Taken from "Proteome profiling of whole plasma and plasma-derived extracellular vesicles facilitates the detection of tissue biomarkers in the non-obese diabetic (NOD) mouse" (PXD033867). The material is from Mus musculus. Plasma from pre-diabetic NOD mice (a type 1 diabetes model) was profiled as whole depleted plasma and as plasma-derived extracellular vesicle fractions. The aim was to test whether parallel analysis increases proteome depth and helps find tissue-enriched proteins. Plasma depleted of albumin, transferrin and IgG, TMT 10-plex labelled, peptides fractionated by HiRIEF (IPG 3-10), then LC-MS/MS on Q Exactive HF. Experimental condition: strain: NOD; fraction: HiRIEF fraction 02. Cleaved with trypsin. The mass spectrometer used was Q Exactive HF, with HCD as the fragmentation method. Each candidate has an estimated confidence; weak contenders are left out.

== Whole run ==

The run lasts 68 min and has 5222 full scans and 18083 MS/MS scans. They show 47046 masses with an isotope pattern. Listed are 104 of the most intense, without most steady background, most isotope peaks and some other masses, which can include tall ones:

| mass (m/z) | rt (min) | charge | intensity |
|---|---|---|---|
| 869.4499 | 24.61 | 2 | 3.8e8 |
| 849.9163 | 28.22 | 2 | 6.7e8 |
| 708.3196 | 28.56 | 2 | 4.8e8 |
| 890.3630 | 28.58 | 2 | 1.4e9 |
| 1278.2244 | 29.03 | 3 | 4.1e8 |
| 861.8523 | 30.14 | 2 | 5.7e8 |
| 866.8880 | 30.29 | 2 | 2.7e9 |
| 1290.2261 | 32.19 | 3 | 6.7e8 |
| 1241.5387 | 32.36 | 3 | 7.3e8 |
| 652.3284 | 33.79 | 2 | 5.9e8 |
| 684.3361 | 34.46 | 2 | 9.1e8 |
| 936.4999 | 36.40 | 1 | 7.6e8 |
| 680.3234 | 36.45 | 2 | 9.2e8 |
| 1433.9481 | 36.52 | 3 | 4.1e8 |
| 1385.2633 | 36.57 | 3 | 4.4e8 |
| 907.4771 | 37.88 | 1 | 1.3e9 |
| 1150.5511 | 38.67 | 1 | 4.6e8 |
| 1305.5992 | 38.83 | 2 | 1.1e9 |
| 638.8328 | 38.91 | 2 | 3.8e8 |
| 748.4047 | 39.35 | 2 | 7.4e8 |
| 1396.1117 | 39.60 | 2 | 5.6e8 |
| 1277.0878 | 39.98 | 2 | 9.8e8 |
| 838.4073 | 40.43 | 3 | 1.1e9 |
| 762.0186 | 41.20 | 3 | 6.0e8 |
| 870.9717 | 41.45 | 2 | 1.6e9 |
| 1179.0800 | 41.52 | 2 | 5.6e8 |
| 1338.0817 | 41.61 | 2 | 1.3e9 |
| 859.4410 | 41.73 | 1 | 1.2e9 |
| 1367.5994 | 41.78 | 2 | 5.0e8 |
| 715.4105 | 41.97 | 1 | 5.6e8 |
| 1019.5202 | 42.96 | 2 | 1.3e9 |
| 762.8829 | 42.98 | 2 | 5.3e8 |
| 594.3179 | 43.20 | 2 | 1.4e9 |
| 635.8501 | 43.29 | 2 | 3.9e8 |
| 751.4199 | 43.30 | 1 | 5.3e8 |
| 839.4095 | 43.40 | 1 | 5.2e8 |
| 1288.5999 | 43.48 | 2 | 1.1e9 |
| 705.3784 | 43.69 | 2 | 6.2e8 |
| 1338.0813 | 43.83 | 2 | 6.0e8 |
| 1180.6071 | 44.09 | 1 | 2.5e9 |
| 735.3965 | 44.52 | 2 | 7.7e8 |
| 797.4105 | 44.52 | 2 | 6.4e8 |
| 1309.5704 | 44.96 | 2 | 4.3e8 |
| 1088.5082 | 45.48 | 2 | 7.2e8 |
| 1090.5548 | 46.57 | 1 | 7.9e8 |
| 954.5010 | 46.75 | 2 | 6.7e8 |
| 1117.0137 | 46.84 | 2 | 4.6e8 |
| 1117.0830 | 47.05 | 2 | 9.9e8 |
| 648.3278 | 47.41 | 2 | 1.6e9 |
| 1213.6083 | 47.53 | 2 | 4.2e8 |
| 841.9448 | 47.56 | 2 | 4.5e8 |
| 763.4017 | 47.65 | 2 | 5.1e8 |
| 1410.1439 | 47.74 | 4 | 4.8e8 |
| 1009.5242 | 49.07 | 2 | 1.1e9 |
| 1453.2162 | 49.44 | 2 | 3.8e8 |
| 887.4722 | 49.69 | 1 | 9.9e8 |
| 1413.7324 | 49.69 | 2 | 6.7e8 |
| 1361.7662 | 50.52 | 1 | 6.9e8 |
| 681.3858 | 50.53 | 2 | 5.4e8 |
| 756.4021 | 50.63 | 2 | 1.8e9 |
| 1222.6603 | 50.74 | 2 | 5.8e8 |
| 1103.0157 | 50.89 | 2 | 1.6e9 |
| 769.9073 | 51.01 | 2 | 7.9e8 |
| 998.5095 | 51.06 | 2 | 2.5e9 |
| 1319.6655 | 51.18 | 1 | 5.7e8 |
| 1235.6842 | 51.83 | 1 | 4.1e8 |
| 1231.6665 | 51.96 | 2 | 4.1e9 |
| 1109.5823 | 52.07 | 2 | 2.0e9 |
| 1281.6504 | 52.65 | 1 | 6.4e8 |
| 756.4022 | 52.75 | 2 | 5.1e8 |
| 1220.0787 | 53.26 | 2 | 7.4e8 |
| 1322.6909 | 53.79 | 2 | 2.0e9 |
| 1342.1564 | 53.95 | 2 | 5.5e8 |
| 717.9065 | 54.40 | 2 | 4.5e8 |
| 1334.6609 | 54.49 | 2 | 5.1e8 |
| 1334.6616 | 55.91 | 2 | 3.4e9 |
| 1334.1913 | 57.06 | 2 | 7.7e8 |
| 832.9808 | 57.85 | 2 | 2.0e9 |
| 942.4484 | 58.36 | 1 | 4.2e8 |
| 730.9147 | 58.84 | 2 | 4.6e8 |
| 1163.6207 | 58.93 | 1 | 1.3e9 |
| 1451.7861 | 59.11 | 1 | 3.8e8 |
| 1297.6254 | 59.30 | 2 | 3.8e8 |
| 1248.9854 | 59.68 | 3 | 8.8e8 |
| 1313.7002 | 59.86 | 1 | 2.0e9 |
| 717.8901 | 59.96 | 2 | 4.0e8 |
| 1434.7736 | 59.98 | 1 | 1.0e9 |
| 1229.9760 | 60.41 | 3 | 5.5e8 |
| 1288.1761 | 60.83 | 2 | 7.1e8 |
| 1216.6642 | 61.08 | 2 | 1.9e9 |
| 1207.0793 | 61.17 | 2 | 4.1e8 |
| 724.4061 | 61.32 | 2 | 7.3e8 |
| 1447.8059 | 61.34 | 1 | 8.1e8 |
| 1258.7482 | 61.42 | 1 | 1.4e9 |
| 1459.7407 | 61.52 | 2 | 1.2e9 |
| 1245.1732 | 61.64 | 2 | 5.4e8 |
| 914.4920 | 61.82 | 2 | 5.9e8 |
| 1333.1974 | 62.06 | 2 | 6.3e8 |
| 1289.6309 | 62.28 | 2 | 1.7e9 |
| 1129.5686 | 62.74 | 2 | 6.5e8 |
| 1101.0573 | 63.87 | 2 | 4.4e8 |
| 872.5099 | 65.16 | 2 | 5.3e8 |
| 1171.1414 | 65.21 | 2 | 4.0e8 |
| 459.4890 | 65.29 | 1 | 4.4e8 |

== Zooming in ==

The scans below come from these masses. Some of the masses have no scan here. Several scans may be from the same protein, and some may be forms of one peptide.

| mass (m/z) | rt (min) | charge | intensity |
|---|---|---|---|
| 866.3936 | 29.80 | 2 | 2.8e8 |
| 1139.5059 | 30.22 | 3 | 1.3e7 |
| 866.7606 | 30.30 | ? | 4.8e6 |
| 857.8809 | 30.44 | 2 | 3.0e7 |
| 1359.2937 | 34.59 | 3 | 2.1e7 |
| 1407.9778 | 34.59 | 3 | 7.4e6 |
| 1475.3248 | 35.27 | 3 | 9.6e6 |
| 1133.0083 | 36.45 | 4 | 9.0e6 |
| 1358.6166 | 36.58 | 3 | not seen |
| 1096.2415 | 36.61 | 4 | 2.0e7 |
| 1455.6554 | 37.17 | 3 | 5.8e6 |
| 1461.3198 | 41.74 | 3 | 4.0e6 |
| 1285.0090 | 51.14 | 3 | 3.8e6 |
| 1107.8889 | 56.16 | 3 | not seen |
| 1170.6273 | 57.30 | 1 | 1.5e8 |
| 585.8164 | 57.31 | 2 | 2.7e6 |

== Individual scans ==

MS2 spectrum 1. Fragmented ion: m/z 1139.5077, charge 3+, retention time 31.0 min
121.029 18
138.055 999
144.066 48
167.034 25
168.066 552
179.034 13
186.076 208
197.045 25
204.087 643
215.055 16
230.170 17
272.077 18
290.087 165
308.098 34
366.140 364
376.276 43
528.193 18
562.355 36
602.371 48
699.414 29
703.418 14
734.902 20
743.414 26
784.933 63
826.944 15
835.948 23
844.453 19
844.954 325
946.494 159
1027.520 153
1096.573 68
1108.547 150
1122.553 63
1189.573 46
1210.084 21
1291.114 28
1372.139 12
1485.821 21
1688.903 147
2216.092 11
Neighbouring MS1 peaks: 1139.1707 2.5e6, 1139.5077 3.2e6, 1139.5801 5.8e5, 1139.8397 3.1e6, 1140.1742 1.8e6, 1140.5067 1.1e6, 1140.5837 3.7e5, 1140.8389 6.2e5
Peaks accounted for: y1 = 376.28, y2 = 562.36, y3 = 699.41, oxonium HexNAc fragment = 138.06, oxonium HexNAc fragment = 144.07, oxonium HexNAc-2H2O = 168.07, oxonium HexNAc-H2O = 186.08, oxonium HexNAc = 204.09, oxonium NeuGc-H2O = 290.09, oxonium NeuGc = 308.10, oxonium HexHexNAc = 366.14, oxonium Hex2HexNAc = 528.19, Y0^2 = 743.41, Y1^2 = 844.95, Y2^2 = 946.49, Y3^2 = 1027.52, Y4^2 = 1108.55, Y5^2 = 1189.57, Y0 = 1485.82, Y1 = 1688.90, Y4 = 2216.09, intact tag = 230.17
Peptide: [TMT6plex]-EN[Glycan:HexNAc4Hex5NeuGc1]NSIHWK[TMT6plex] selected as M+1
Conf.: fairly high, 90%
Source protein: Murinoglobulin-1 (Mug1, P28665)

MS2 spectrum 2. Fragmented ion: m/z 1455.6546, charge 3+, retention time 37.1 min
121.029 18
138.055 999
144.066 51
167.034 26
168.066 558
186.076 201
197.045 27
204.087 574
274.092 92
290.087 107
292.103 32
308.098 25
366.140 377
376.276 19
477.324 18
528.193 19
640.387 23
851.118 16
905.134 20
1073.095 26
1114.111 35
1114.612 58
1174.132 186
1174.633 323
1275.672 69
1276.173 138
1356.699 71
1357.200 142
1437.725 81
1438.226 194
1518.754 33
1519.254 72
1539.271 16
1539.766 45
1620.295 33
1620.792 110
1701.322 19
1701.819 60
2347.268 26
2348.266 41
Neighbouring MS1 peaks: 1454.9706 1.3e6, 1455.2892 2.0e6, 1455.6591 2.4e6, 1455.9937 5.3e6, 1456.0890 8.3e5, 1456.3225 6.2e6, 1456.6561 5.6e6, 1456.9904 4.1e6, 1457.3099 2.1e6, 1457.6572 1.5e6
Peaks accounted for: y1 = 376.28, y2 = 477.32, y3 = 640.39, oxonium HexNAc fragment = 138.06, oxonium HexNAc fragment = 144.07, oxonium HexNAc-2H2O = 168.07, oxonium HexNAc-H2O = 186.08, oxonium HexNAc = 204.09, oxonium NeuAc-H2O = 274.09, oxonium NeuGc-H2O = 290.09, oxonium NeuAc = 292.10, oxonium NeuGc = 308.10, oxonium HexHexNAc = 366.14, oxonium Hex2HexNAc = 528.19, Y1^2 = 1174.13, Y2^2 = 1275.67, Y3^2 = 1356.70, Y4^2 = 1437.73, Y5^2 = 1518.75, Y1 = 2347.27, Y1^2 13C = 1174.63, Y2^2 13C = 1276.17, Y3^2 13C = 1357.20, Y4^2 13C = 1438.23, Y5^2 13C = 1519.25, Y1 13C = 2348.27
Peptide: [TMT6plex]-TIEQERN[Glycan:HexNAc4Hex5NeuAc1NeuGc1]ASFVYTK[TMT6plex]
Conf.: fairly high, 90%
Source protein: Murinoglobulin-1 (Mug1, P28665)

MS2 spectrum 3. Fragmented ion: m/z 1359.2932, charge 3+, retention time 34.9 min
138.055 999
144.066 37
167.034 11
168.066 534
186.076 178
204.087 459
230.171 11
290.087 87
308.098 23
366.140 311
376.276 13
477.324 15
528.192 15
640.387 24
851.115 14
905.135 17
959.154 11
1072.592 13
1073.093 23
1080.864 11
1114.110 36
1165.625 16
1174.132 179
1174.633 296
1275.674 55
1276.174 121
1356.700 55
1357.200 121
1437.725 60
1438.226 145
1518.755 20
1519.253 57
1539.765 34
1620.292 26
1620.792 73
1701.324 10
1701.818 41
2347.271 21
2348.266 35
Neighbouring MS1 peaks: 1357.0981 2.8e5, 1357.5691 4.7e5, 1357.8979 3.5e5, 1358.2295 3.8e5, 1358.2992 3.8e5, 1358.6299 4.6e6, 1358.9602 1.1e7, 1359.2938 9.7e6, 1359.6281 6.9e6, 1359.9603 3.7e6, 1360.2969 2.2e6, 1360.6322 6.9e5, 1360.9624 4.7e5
Peaks accounted for: y1 = 376.28, y2 = 477.32, y3 = 640.39, oxonium HexNAc fragment = 138.06, oxonium HexNAc fragment = 144.07, oxonium HexNAc-2H2O = 168.07, oxonium HexNAc-H2O = 186.08, oxonium HexNAc = 204.09, oxonium NeuGc-H2O = 290.09, oxonium NeuGc = 308.10, oxonium HexHexNAc = 366.14, oxonium Hex2HexNAc = 528.19, Y0^2 = 1072.59, Y1^2 = 1174.13, Y2^2 = 1275.67, Y3^2 = 1356.70, Y4^2 = 1437.73, Y5^2 = 1518.76, Y1 = 2347.27, intact tag = 230.17, Y0^2 13C = 1073.09, Y1^2 13C = 1174.63, Y2^2 13C = 1276.17, Y3^2 13C = 1357.20, Y4^2 13C = 1438.23, Y5^2 13C = 1519.25, Y1 13C = 2348.27
Peptide: [TMT6plex]-TIEQERN[Glycan:HexNAc4Hex5NeuGc1]ASFVYTK[TMT6plex] selected as M+2
Conf.: fairly high, 90%
Source protein: Murinoglobulin-1 (Mug1, P28665)

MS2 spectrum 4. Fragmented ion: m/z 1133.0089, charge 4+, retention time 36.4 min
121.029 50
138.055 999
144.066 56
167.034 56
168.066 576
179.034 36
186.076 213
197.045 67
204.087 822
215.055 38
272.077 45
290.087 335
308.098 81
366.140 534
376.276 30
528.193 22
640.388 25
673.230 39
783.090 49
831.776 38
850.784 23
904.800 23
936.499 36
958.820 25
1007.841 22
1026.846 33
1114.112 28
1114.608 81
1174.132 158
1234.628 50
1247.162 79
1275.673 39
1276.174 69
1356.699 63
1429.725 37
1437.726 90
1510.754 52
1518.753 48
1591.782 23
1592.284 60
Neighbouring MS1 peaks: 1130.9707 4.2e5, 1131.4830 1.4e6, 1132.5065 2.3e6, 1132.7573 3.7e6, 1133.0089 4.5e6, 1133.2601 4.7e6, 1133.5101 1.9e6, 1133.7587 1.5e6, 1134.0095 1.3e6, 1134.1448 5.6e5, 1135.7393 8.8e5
Peaks accounted for: no assignments
Peptide: unassigned

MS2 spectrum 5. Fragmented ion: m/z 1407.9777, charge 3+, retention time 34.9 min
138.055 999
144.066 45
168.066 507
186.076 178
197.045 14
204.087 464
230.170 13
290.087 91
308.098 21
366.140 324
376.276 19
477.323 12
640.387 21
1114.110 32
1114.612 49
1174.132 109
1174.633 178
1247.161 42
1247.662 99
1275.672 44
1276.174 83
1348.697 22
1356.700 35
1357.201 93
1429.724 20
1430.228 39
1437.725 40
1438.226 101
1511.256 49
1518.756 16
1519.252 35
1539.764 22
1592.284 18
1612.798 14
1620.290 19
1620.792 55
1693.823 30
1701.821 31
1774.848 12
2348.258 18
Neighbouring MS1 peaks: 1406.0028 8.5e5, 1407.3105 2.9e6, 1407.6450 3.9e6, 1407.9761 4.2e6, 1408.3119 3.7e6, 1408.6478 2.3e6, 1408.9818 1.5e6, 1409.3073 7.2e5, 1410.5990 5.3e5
Peaks accounted for: y1 = 376.28, y2 = 477.32, y3 = 640.39, oxonium HexNAc fragment = 138.06, oxonium HexNAc fragment = 144.07, oxonium HexNAc-2H2O = 168.07, oxonium HexNAc-H2O = 186.08, oxonium HexNAc = 204.09, oxonium NeuGc-H2O = 290.09, oxonium NeuGc = 308.10, oxonium HexHexNAc = 366.14, Y1^2 = 1174.13, Y1+Fuc^2 = 1247.16, Y2^2 = 1275.67, Y2+Fuc^2 = 1348.70, Y3^2 = 1356.70, Y4^2 = 1437.73, Y5^2 = 1518.76, intact tag = 230.17, Y1^2 13C = 1174.63, Y1+Fuc^2 13C = 1247.66, Y2^2 13C = 1276.17, Y3^2 13C = 1357.20, Y4^2 13C = 1438.23, Y5^2 13C = 1519.25
Peptide: [TMT6plex]-TIEQERN[Glycan:HexNAc4Hex5Fuc1NeuGc1]ASFVYTK[TMT6plex] selected as M+2
Conf.: fairly high, 90%
Source protein: Murinoglobulin-1 (Mug1, P28665)

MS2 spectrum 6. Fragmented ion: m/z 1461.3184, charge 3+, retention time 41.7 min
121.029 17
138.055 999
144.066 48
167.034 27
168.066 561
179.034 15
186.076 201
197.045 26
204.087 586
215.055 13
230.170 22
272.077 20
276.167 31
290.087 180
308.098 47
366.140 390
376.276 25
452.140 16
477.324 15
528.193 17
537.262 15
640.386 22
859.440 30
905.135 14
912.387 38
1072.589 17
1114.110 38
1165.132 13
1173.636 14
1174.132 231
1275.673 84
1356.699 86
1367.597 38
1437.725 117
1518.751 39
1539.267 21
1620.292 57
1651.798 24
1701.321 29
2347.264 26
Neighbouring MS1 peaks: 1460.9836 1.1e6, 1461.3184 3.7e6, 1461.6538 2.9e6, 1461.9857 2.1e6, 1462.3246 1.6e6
Peaks accounted for: y1 = 376.28, y2 = 477.32, y3 = 640.39, oxonium HexNAc fragment = 138.06, oxonium HexNAc fragment = 144.07, oxonium HexNAc-2H2O = 168.07, oxonium HexNAc-H2O = 186.08, oxonium HexNAc = 204.09, oxonium NeuGc-H2O = 290.09, oxonium NeuGc = 308.10, oxonium HexHexNAc = 366.14, oxonium Hex2HexNAc = 528.19, Y0^2 = 1072.59, Y1^2 = 1174.13, Y2^2 = 1275.67, Y3^2 = 1356.70, Y4^2 = 1437.73, Y5^2 = 1518.75, Y1 = 2347.26, intact tag = 230.17
Peptide: [TMT6plex]-TIEQERN[Glycan:HexNAc4Hex5NeuGc2]ASFVYTK[TMT6plex] selected as M+1
Conf.: fairly high, 90%
Source protein: Murinoglobulin-1 (Mug1, P28665)

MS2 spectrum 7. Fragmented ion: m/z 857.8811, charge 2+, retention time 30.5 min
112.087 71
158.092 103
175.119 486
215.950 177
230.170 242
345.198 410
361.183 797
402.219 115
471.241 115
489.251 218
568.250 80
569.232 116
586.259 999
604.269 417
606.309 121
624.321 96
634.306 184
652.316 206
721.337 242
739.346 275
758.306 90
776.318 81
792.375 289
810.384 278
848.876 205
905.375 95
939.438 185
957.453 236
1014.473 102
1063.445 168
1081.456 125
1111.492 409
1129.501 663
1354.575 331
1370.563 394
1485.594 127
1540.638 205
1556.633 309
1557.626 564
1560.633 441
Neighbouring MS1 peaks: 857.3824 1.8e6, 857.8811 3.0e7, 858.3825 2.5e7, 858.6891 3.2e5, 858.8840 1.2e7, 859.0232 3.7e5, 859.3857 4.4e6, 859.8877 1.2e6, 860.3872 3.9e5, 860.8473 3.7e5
Peaks accounted for: y1 = 175.12, y3 = 361.18, y5 = 586.26, y7 = 758.31, y8 = 905.38, y10 = 1063.45, y13 = 1370.56, b1 = 345.20, b2 = 402.22, b3 = 489.25, b4 = 652.32, b5 = 739.35, b6 = 810.38, b7 = 957.45, b8 = 1014.47, b9 = 1129.50, b11 = 1354.58, b13 = 1540.64, y1-NH3 = 158.09, y5-H2O = 568.25, y5-NH3 = 569.23, b3-H2O = 471.24, b4-H2O = 634.31, b5-H2O = 721.34, b6-H2O = 792.38, b7-H2O = 939.44, b9-H2O = 1111.49, a4 = 624.32, prec-H2O^2 = 848.88, Imm-R-NH3 = 112.09, intact tag = 230.17
Peptide: [TMT6plex]-DGSYSAFGDQN[Ammonia-loss]GER
Conf.: medium, 70%
Source protein: Murinoglobulin-1 (Mug1, P28665) (or a close relative), if the peptide is right

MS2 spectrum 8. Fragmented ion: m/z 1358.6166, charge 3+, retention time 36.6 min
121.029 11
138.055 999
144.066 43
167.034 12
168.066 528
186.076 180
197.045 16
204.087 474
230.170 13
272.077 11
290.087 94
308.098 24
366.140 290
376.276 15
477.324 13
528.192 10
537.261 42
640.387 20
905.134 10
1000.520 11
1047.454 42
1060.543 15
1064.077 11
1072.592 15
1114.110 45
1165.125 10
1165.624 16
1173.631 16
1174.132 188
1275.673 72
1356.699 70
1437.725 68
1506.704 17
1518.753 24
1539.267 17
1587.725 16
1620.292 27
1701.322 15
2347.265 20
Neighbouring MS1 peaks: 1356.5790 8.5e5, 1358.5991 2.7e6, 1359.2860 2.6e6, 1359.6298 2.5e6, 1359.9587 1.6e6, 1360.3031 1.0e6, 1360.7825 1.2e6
Peaks accounted for: y1 = 376.28, y2 = 477.32, y3 = 640.39, oxonium HexNAc fragment = 138.06, oxonium HexNAc fragment = 144.07, oxonium HexNAc-2H2O = 168.07, oxonium HexNAc-H2O = 186.08, oxonium HexNAc = 204.09, oxonium NeuGc-H2O = 290.09, oxonium NeuGc = 308.10, oxonium HexHexNAc = 366.14, oxonium Hex2HexNAc = 528.19, Y0^2 = 1072.59, Y1^2 = 1174.13, Y2^2 = 1275.67, Y3^2 = 1356.70, Y4^2 = 1437.73, Y5^2 = 1518.75, Y1 = 2347.27, intact tag = 230.17
Peptide: [TMT6plex]-TIEQERN[Glycan:HexNAc4Hex5NeuGc1]ASFVYTK[TMT6plex]
Conf.: fairly high, 90%
Source protein: Murinoglobulin-1 (Mug1, P28665)

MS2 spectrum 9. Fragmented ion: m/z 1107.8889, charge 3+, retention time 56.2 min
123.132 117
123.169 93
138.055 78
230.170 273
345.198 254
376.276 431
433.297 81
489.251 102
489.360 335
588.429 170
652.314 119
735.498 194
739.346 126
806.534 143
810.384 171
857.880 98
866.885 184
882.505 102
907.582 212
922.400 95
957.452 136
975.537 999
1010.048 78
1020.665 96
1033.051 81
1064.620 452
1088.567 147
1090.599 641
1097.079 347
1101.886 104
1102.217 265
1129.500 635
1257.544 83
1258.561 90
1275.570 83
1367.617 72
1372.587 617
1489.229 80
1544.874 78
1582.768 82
Peaks accounted for: y1 = 376.28, y2 = 489.36, y3 = 588.43, y4 = 735.50, y5 = 806.53, y6 = 907.58, y7 = 1020.67, y13^2 = 882.51, y15^2 = 975.54, y16^2 = 1033.05, y17^2 = 1097.08, y25^2 = 1489.23, b1 = 345.20, b3 = 489.25, b4 = 652.31, b5 = 739.35, b6 = 810.38, b7 = 957.45, b9 = 1129.50, b11 = 1372.59, b14^2 = 857.88, b15^2 = 922.40, b21^2 = 1258.56, b23^2 = 1367.62, y17-NH3^2 = 1088.57, prec-H2O^3 = 1101.89, prec-NH3^3 = 1102.22, intact tag = 230.17
Peptide: [TMT6plex]-DGSYSAFGDQN[Deamidated]GEREGNTWLTAFVLK[TMT6plex]
Conf.: high, 99%
Source protein: Murinoglobulin-1 (Mug1, P28665) (or a close relative)

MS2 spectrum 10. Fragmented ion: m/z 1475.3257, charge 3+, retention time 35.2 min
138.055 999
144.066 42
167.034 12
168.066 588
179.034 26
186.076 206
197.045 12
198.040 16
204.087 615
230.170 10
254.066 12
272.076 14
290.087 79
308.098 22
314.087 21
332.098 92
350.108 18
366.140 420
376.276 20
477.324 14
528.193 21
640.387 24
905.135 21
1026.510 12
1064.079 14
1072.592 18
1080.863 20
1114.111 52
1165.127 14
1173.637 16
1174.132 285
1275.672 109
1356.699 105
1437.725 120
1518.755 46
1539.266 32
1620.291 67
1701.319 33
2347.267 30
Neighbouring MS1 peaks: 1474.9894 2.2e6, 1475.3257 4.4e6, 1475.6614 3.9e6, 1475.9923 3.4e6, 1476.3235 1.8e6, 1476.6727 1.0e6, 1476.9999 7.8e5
Peaks accounted for: y1 = 376.28, y2 = 477.32, y3 = 640.39, oxonium HexNAc fragment = 138.06, oxonium HexNAc fragment = 144.07, oxonium HexNAc-2H2O = 168.07, oxonium HexNAc-H2O = 186.08, oxonium HexNAc = 204.09, oxonium NeuGc-H2O = 290.09, oxonium NeuGc = 308.10, oxonium HexHexNAc = 366.14, oxonium Hex2HexNAc = 528.19, Y0^2 = 1072.59, Y1^2 = 1174.13, Y2^2 = 1275.67, Y3^2 = 1356.70, Y4^2 = 1437.73, Y5^2 = 1518.76, Y1 = 2347.27, intact tag = 230.17
Peptide: [TMT6plex]-TIEQERN[Glycan:HexNAc5Hex4NeuGc2]ASFVYTK[TMT6plex] selected as M+2
Conf.: fairly high, 90%
Source protein: Murinoglobulin-1 (Mug1, P28665)

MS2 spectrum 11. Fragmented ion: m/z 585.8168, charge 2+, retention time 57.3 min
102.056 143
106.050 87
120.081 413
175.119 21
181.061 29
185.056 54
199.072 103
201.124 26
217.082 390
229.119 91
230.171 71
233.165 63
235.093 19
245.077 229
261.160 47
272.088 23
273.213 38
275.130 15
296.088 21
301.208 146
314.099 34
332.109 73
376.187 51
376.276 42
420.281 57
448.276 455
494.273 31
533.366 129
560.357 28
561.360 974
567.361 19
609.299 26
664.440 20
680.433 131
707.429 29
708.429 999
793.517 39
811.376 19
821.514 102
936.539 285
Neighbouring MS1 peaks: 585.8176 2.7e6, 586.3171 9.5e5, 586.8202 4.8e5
Peaks accounted for: y1 = 106.05, y2 = 235.09, b1 = 301.21, b2 = 448.28, b3 = 561.36, b4 = 708.43, b5 = 821.51, b6 = 936.54, y2-H2O = 217.08, y3-H2O = 332.11, a1 = 273.21, a2 = 420.28, a3 = 533.37, a4 = 680.43, a5 = 793.52, internal ID-CO = 201.12, internal ID = 229.12, internal FI-CO = 233.17, internal DE = 245.08, internal FI = 261.16, internal FID = 376.19, Imm-E = 102.06, Imm-F = 120.08, intact tag = 230.17
Peptide: [TMT6plex]-AFIFIDES
Conf.: high, 99%
Source protein: Murinoglobulin-1 (Mug1, P28665) (or a close relative)

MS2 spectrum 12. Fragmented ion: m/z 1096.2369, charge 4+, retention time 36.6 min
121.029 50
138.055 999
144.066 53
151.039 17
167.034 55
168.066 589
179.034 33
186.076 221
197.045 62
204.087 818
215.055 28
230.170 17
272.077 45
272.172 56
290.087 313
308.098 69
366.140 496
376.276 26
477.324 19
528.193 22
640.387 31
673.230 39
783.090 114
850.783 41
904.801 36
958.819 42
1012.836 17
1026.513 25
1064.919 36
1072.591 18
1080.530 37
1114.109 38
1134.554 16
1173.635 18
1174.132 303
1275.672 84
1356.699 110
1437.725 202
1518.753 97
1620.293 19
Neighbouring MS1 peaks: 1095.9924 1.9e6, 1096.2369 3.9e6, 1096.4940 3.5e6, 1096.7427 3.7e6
Peaks accounted for: y1 = 376.28, y2 = 477.32, y3 = 640.39, oxonium HexNAc fragment = 138.06, oxonium HexNAc fragment = 144.07, oxonium HexNAc-2H2O = 168.07, oxonium HexNAc-H2O = 186.08, oxonium HexNAc = 204.09, oxonium NeuGc-H2O = 290.09, oxonium NeuGc = 308.10, oxonium HexHexNAc = 366.14, oxonium Hex2HexNAc = 528.19, Y1^3 = 783.09, Y2^3 = 850.78, Y3^3 = 904.80, Y4^3 = 958.82, Y5^3 = 1012.84, Y0^2 = 1072.59, Y1^2 = 1174.13, Y2^2 = 1275.67, Y3^2 = 1356.70, Y4^2 = 1437.73, Y5^2 = 1518.75, intact tag = 230.17
Peptide: [TMT6plex]-TIEQERN[Glycan:HexNAc4Hex5NeuGc2]ASFVYTK[TMT6plex] selected as M+1
Conf.: fairly high, 90%
Source protein: Murinoglobulin-1 (Mug1, P28665)

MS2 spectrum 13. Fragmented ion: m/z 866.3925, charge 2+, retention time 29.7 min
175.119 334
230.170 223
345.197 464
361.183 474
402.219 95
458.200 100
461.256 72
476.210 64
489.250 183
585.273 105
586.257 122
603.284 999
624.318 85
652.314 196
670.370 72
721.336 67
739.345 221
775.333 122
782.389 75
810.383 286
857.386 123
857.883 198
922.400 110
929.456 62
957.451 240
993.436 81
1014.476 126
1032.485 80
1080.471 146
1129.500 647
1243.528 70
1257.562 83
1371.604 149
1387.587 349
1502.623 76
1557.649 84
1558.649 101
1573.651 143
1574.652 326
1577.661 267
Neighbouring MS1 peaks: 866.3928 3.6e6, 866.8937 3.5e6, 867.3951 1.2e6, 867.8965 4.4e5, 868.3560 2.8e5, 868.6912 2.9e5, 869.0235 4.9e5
Relative to scan 9, the neutral mass is about 1589.87 Da lighter. The peaks in common include scan 9's b1, b3, b4, b5, b6, b7 and b9.
Peaks accounted for: y1 = 175.12, y3 = 361.18, y5 = 603.28, y7 = 775.33, y8 = 922.40, y9 = 993.44, y10 = 1080.47, y11 = 1243.53, y13 = 1387.59, b1 = 345.20, b2 = 402.22, b3 = 489.25, b4 = 652.31, b5 = 739.35, b6 = 810.38, b7 = 957.45, b8 = 1014.48, b9 = 1129.50, b10 = 1257.56, b11 = 1371.60, y4-NH3 = 458.20, y5-H2O = 585.27, y5-NH3 = 586.26, b5-H2O = 721.34, a3 = 461.26, a4 = 624.32, a6 = 782.39, a7 = 929.46, prec-H2O^2 = 857.39, prec-NH3^2 = 857.88, intact tag = 230.17
Peptide: [TMT6plex]-DGSYSAFGDQNGER
Conf.: high, 99%
Source protein: Murinoglobulin-1 (Mug1, P28665) (or a close relative)

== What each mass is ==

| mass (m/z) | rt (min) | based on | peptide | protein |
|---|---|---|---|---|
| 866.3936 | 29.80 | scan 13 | [TMT6plex]-DGSYSAFGDQNGER | Mug1 (or a close relative) |
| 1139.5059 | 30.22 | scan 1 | [TMT6plex]-EN[Glycan:HexNAc4Hex5NeuGc1]NSIHWK[TMT6plex] selected as M+1 | Mug1 |
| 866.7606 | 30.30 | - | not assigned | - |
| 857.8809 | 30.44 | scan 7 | [TMT6plex]-DGSYSAFGDQN[Ammonia-loss]GER (uncertain) | Mug1 (or a close relative), if the peptide is right |
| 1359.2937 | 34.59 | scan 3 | [TMT6plex]-TIEQERN[Glycan:HexNAc4Hex5NeuGc1]ASFVYTK[TMT6plex] selected as M+2 | Mug1 |
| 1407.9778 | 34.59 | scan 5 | [TMT6plex]-TIEQERN[Glycan:HexNAc4Hex5Fuc1NeuGc1]ASFVYTK[TMT6plex] selected as M+2 | Mug1 |
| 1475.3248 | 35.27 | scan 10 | [TMT6plex]-TIEQERN[Glycan:HexNAc5Hex4NeuGc2]ASFVYTK[TMT6plex] selected as M+2 | Mug1 |
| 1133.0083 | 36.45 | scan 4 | not assigned | - |
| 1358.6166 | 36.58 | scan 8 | [TMT6plex]-TIEQERN[Glycan:HexNAc4Hex5NeuGc1]ASFVYTK[TMT6plex] | Mug1 |
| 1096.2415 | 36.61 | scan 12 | [TMT6plex]-TIEQERN[Glycan:HexNAc4Hex5NeuGc2]ASFVYTK[TMT6plex] selected as M+1 | Mug1 |
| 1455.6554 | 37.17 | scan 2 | [TMT6plex]-TIEQERN[Glycan:HexNAc4Hex5NeuAc1NeuGc1]ASFVYTK[TMT6plex] | Mug1 |
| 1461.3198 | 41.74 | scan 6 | [TMT6plex]-TIEQERN[Glycan:HexNAc4Hex5NeuGc2]ASFVYTK[TMT6plex] selected as M+1 | Mug1 |
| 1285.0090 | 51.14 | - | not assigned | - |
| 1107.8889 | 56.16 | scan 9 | [TMT6plex]-DGSYSAFGDQN[Deamidated]GEREGNTWLTAFVLK[TMT6plex] | Mug1 (or a close relative) |
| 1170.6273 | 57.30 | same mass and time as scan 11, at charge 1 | [TMT6plex]-AFIFIDES | Mug1 (or a close relative) |
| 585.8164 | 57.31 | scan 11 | [TMT6plex]-AFIFIDES | Mug1 (or a close relative) |

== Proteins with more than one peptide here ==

- Scans 1, 2, 3, 5, 6, 8, 9, 10, 11, 12 and 13: 5 peptides of Murinoglobulin-1 (Mug1, P28665). These scans cover residues 1024-1049, 1056-1063, 1136-1149 and 1179-1186 of its 1476 residues. 3 of the peptides could also come from a close relative. Scan 7 may belong here too.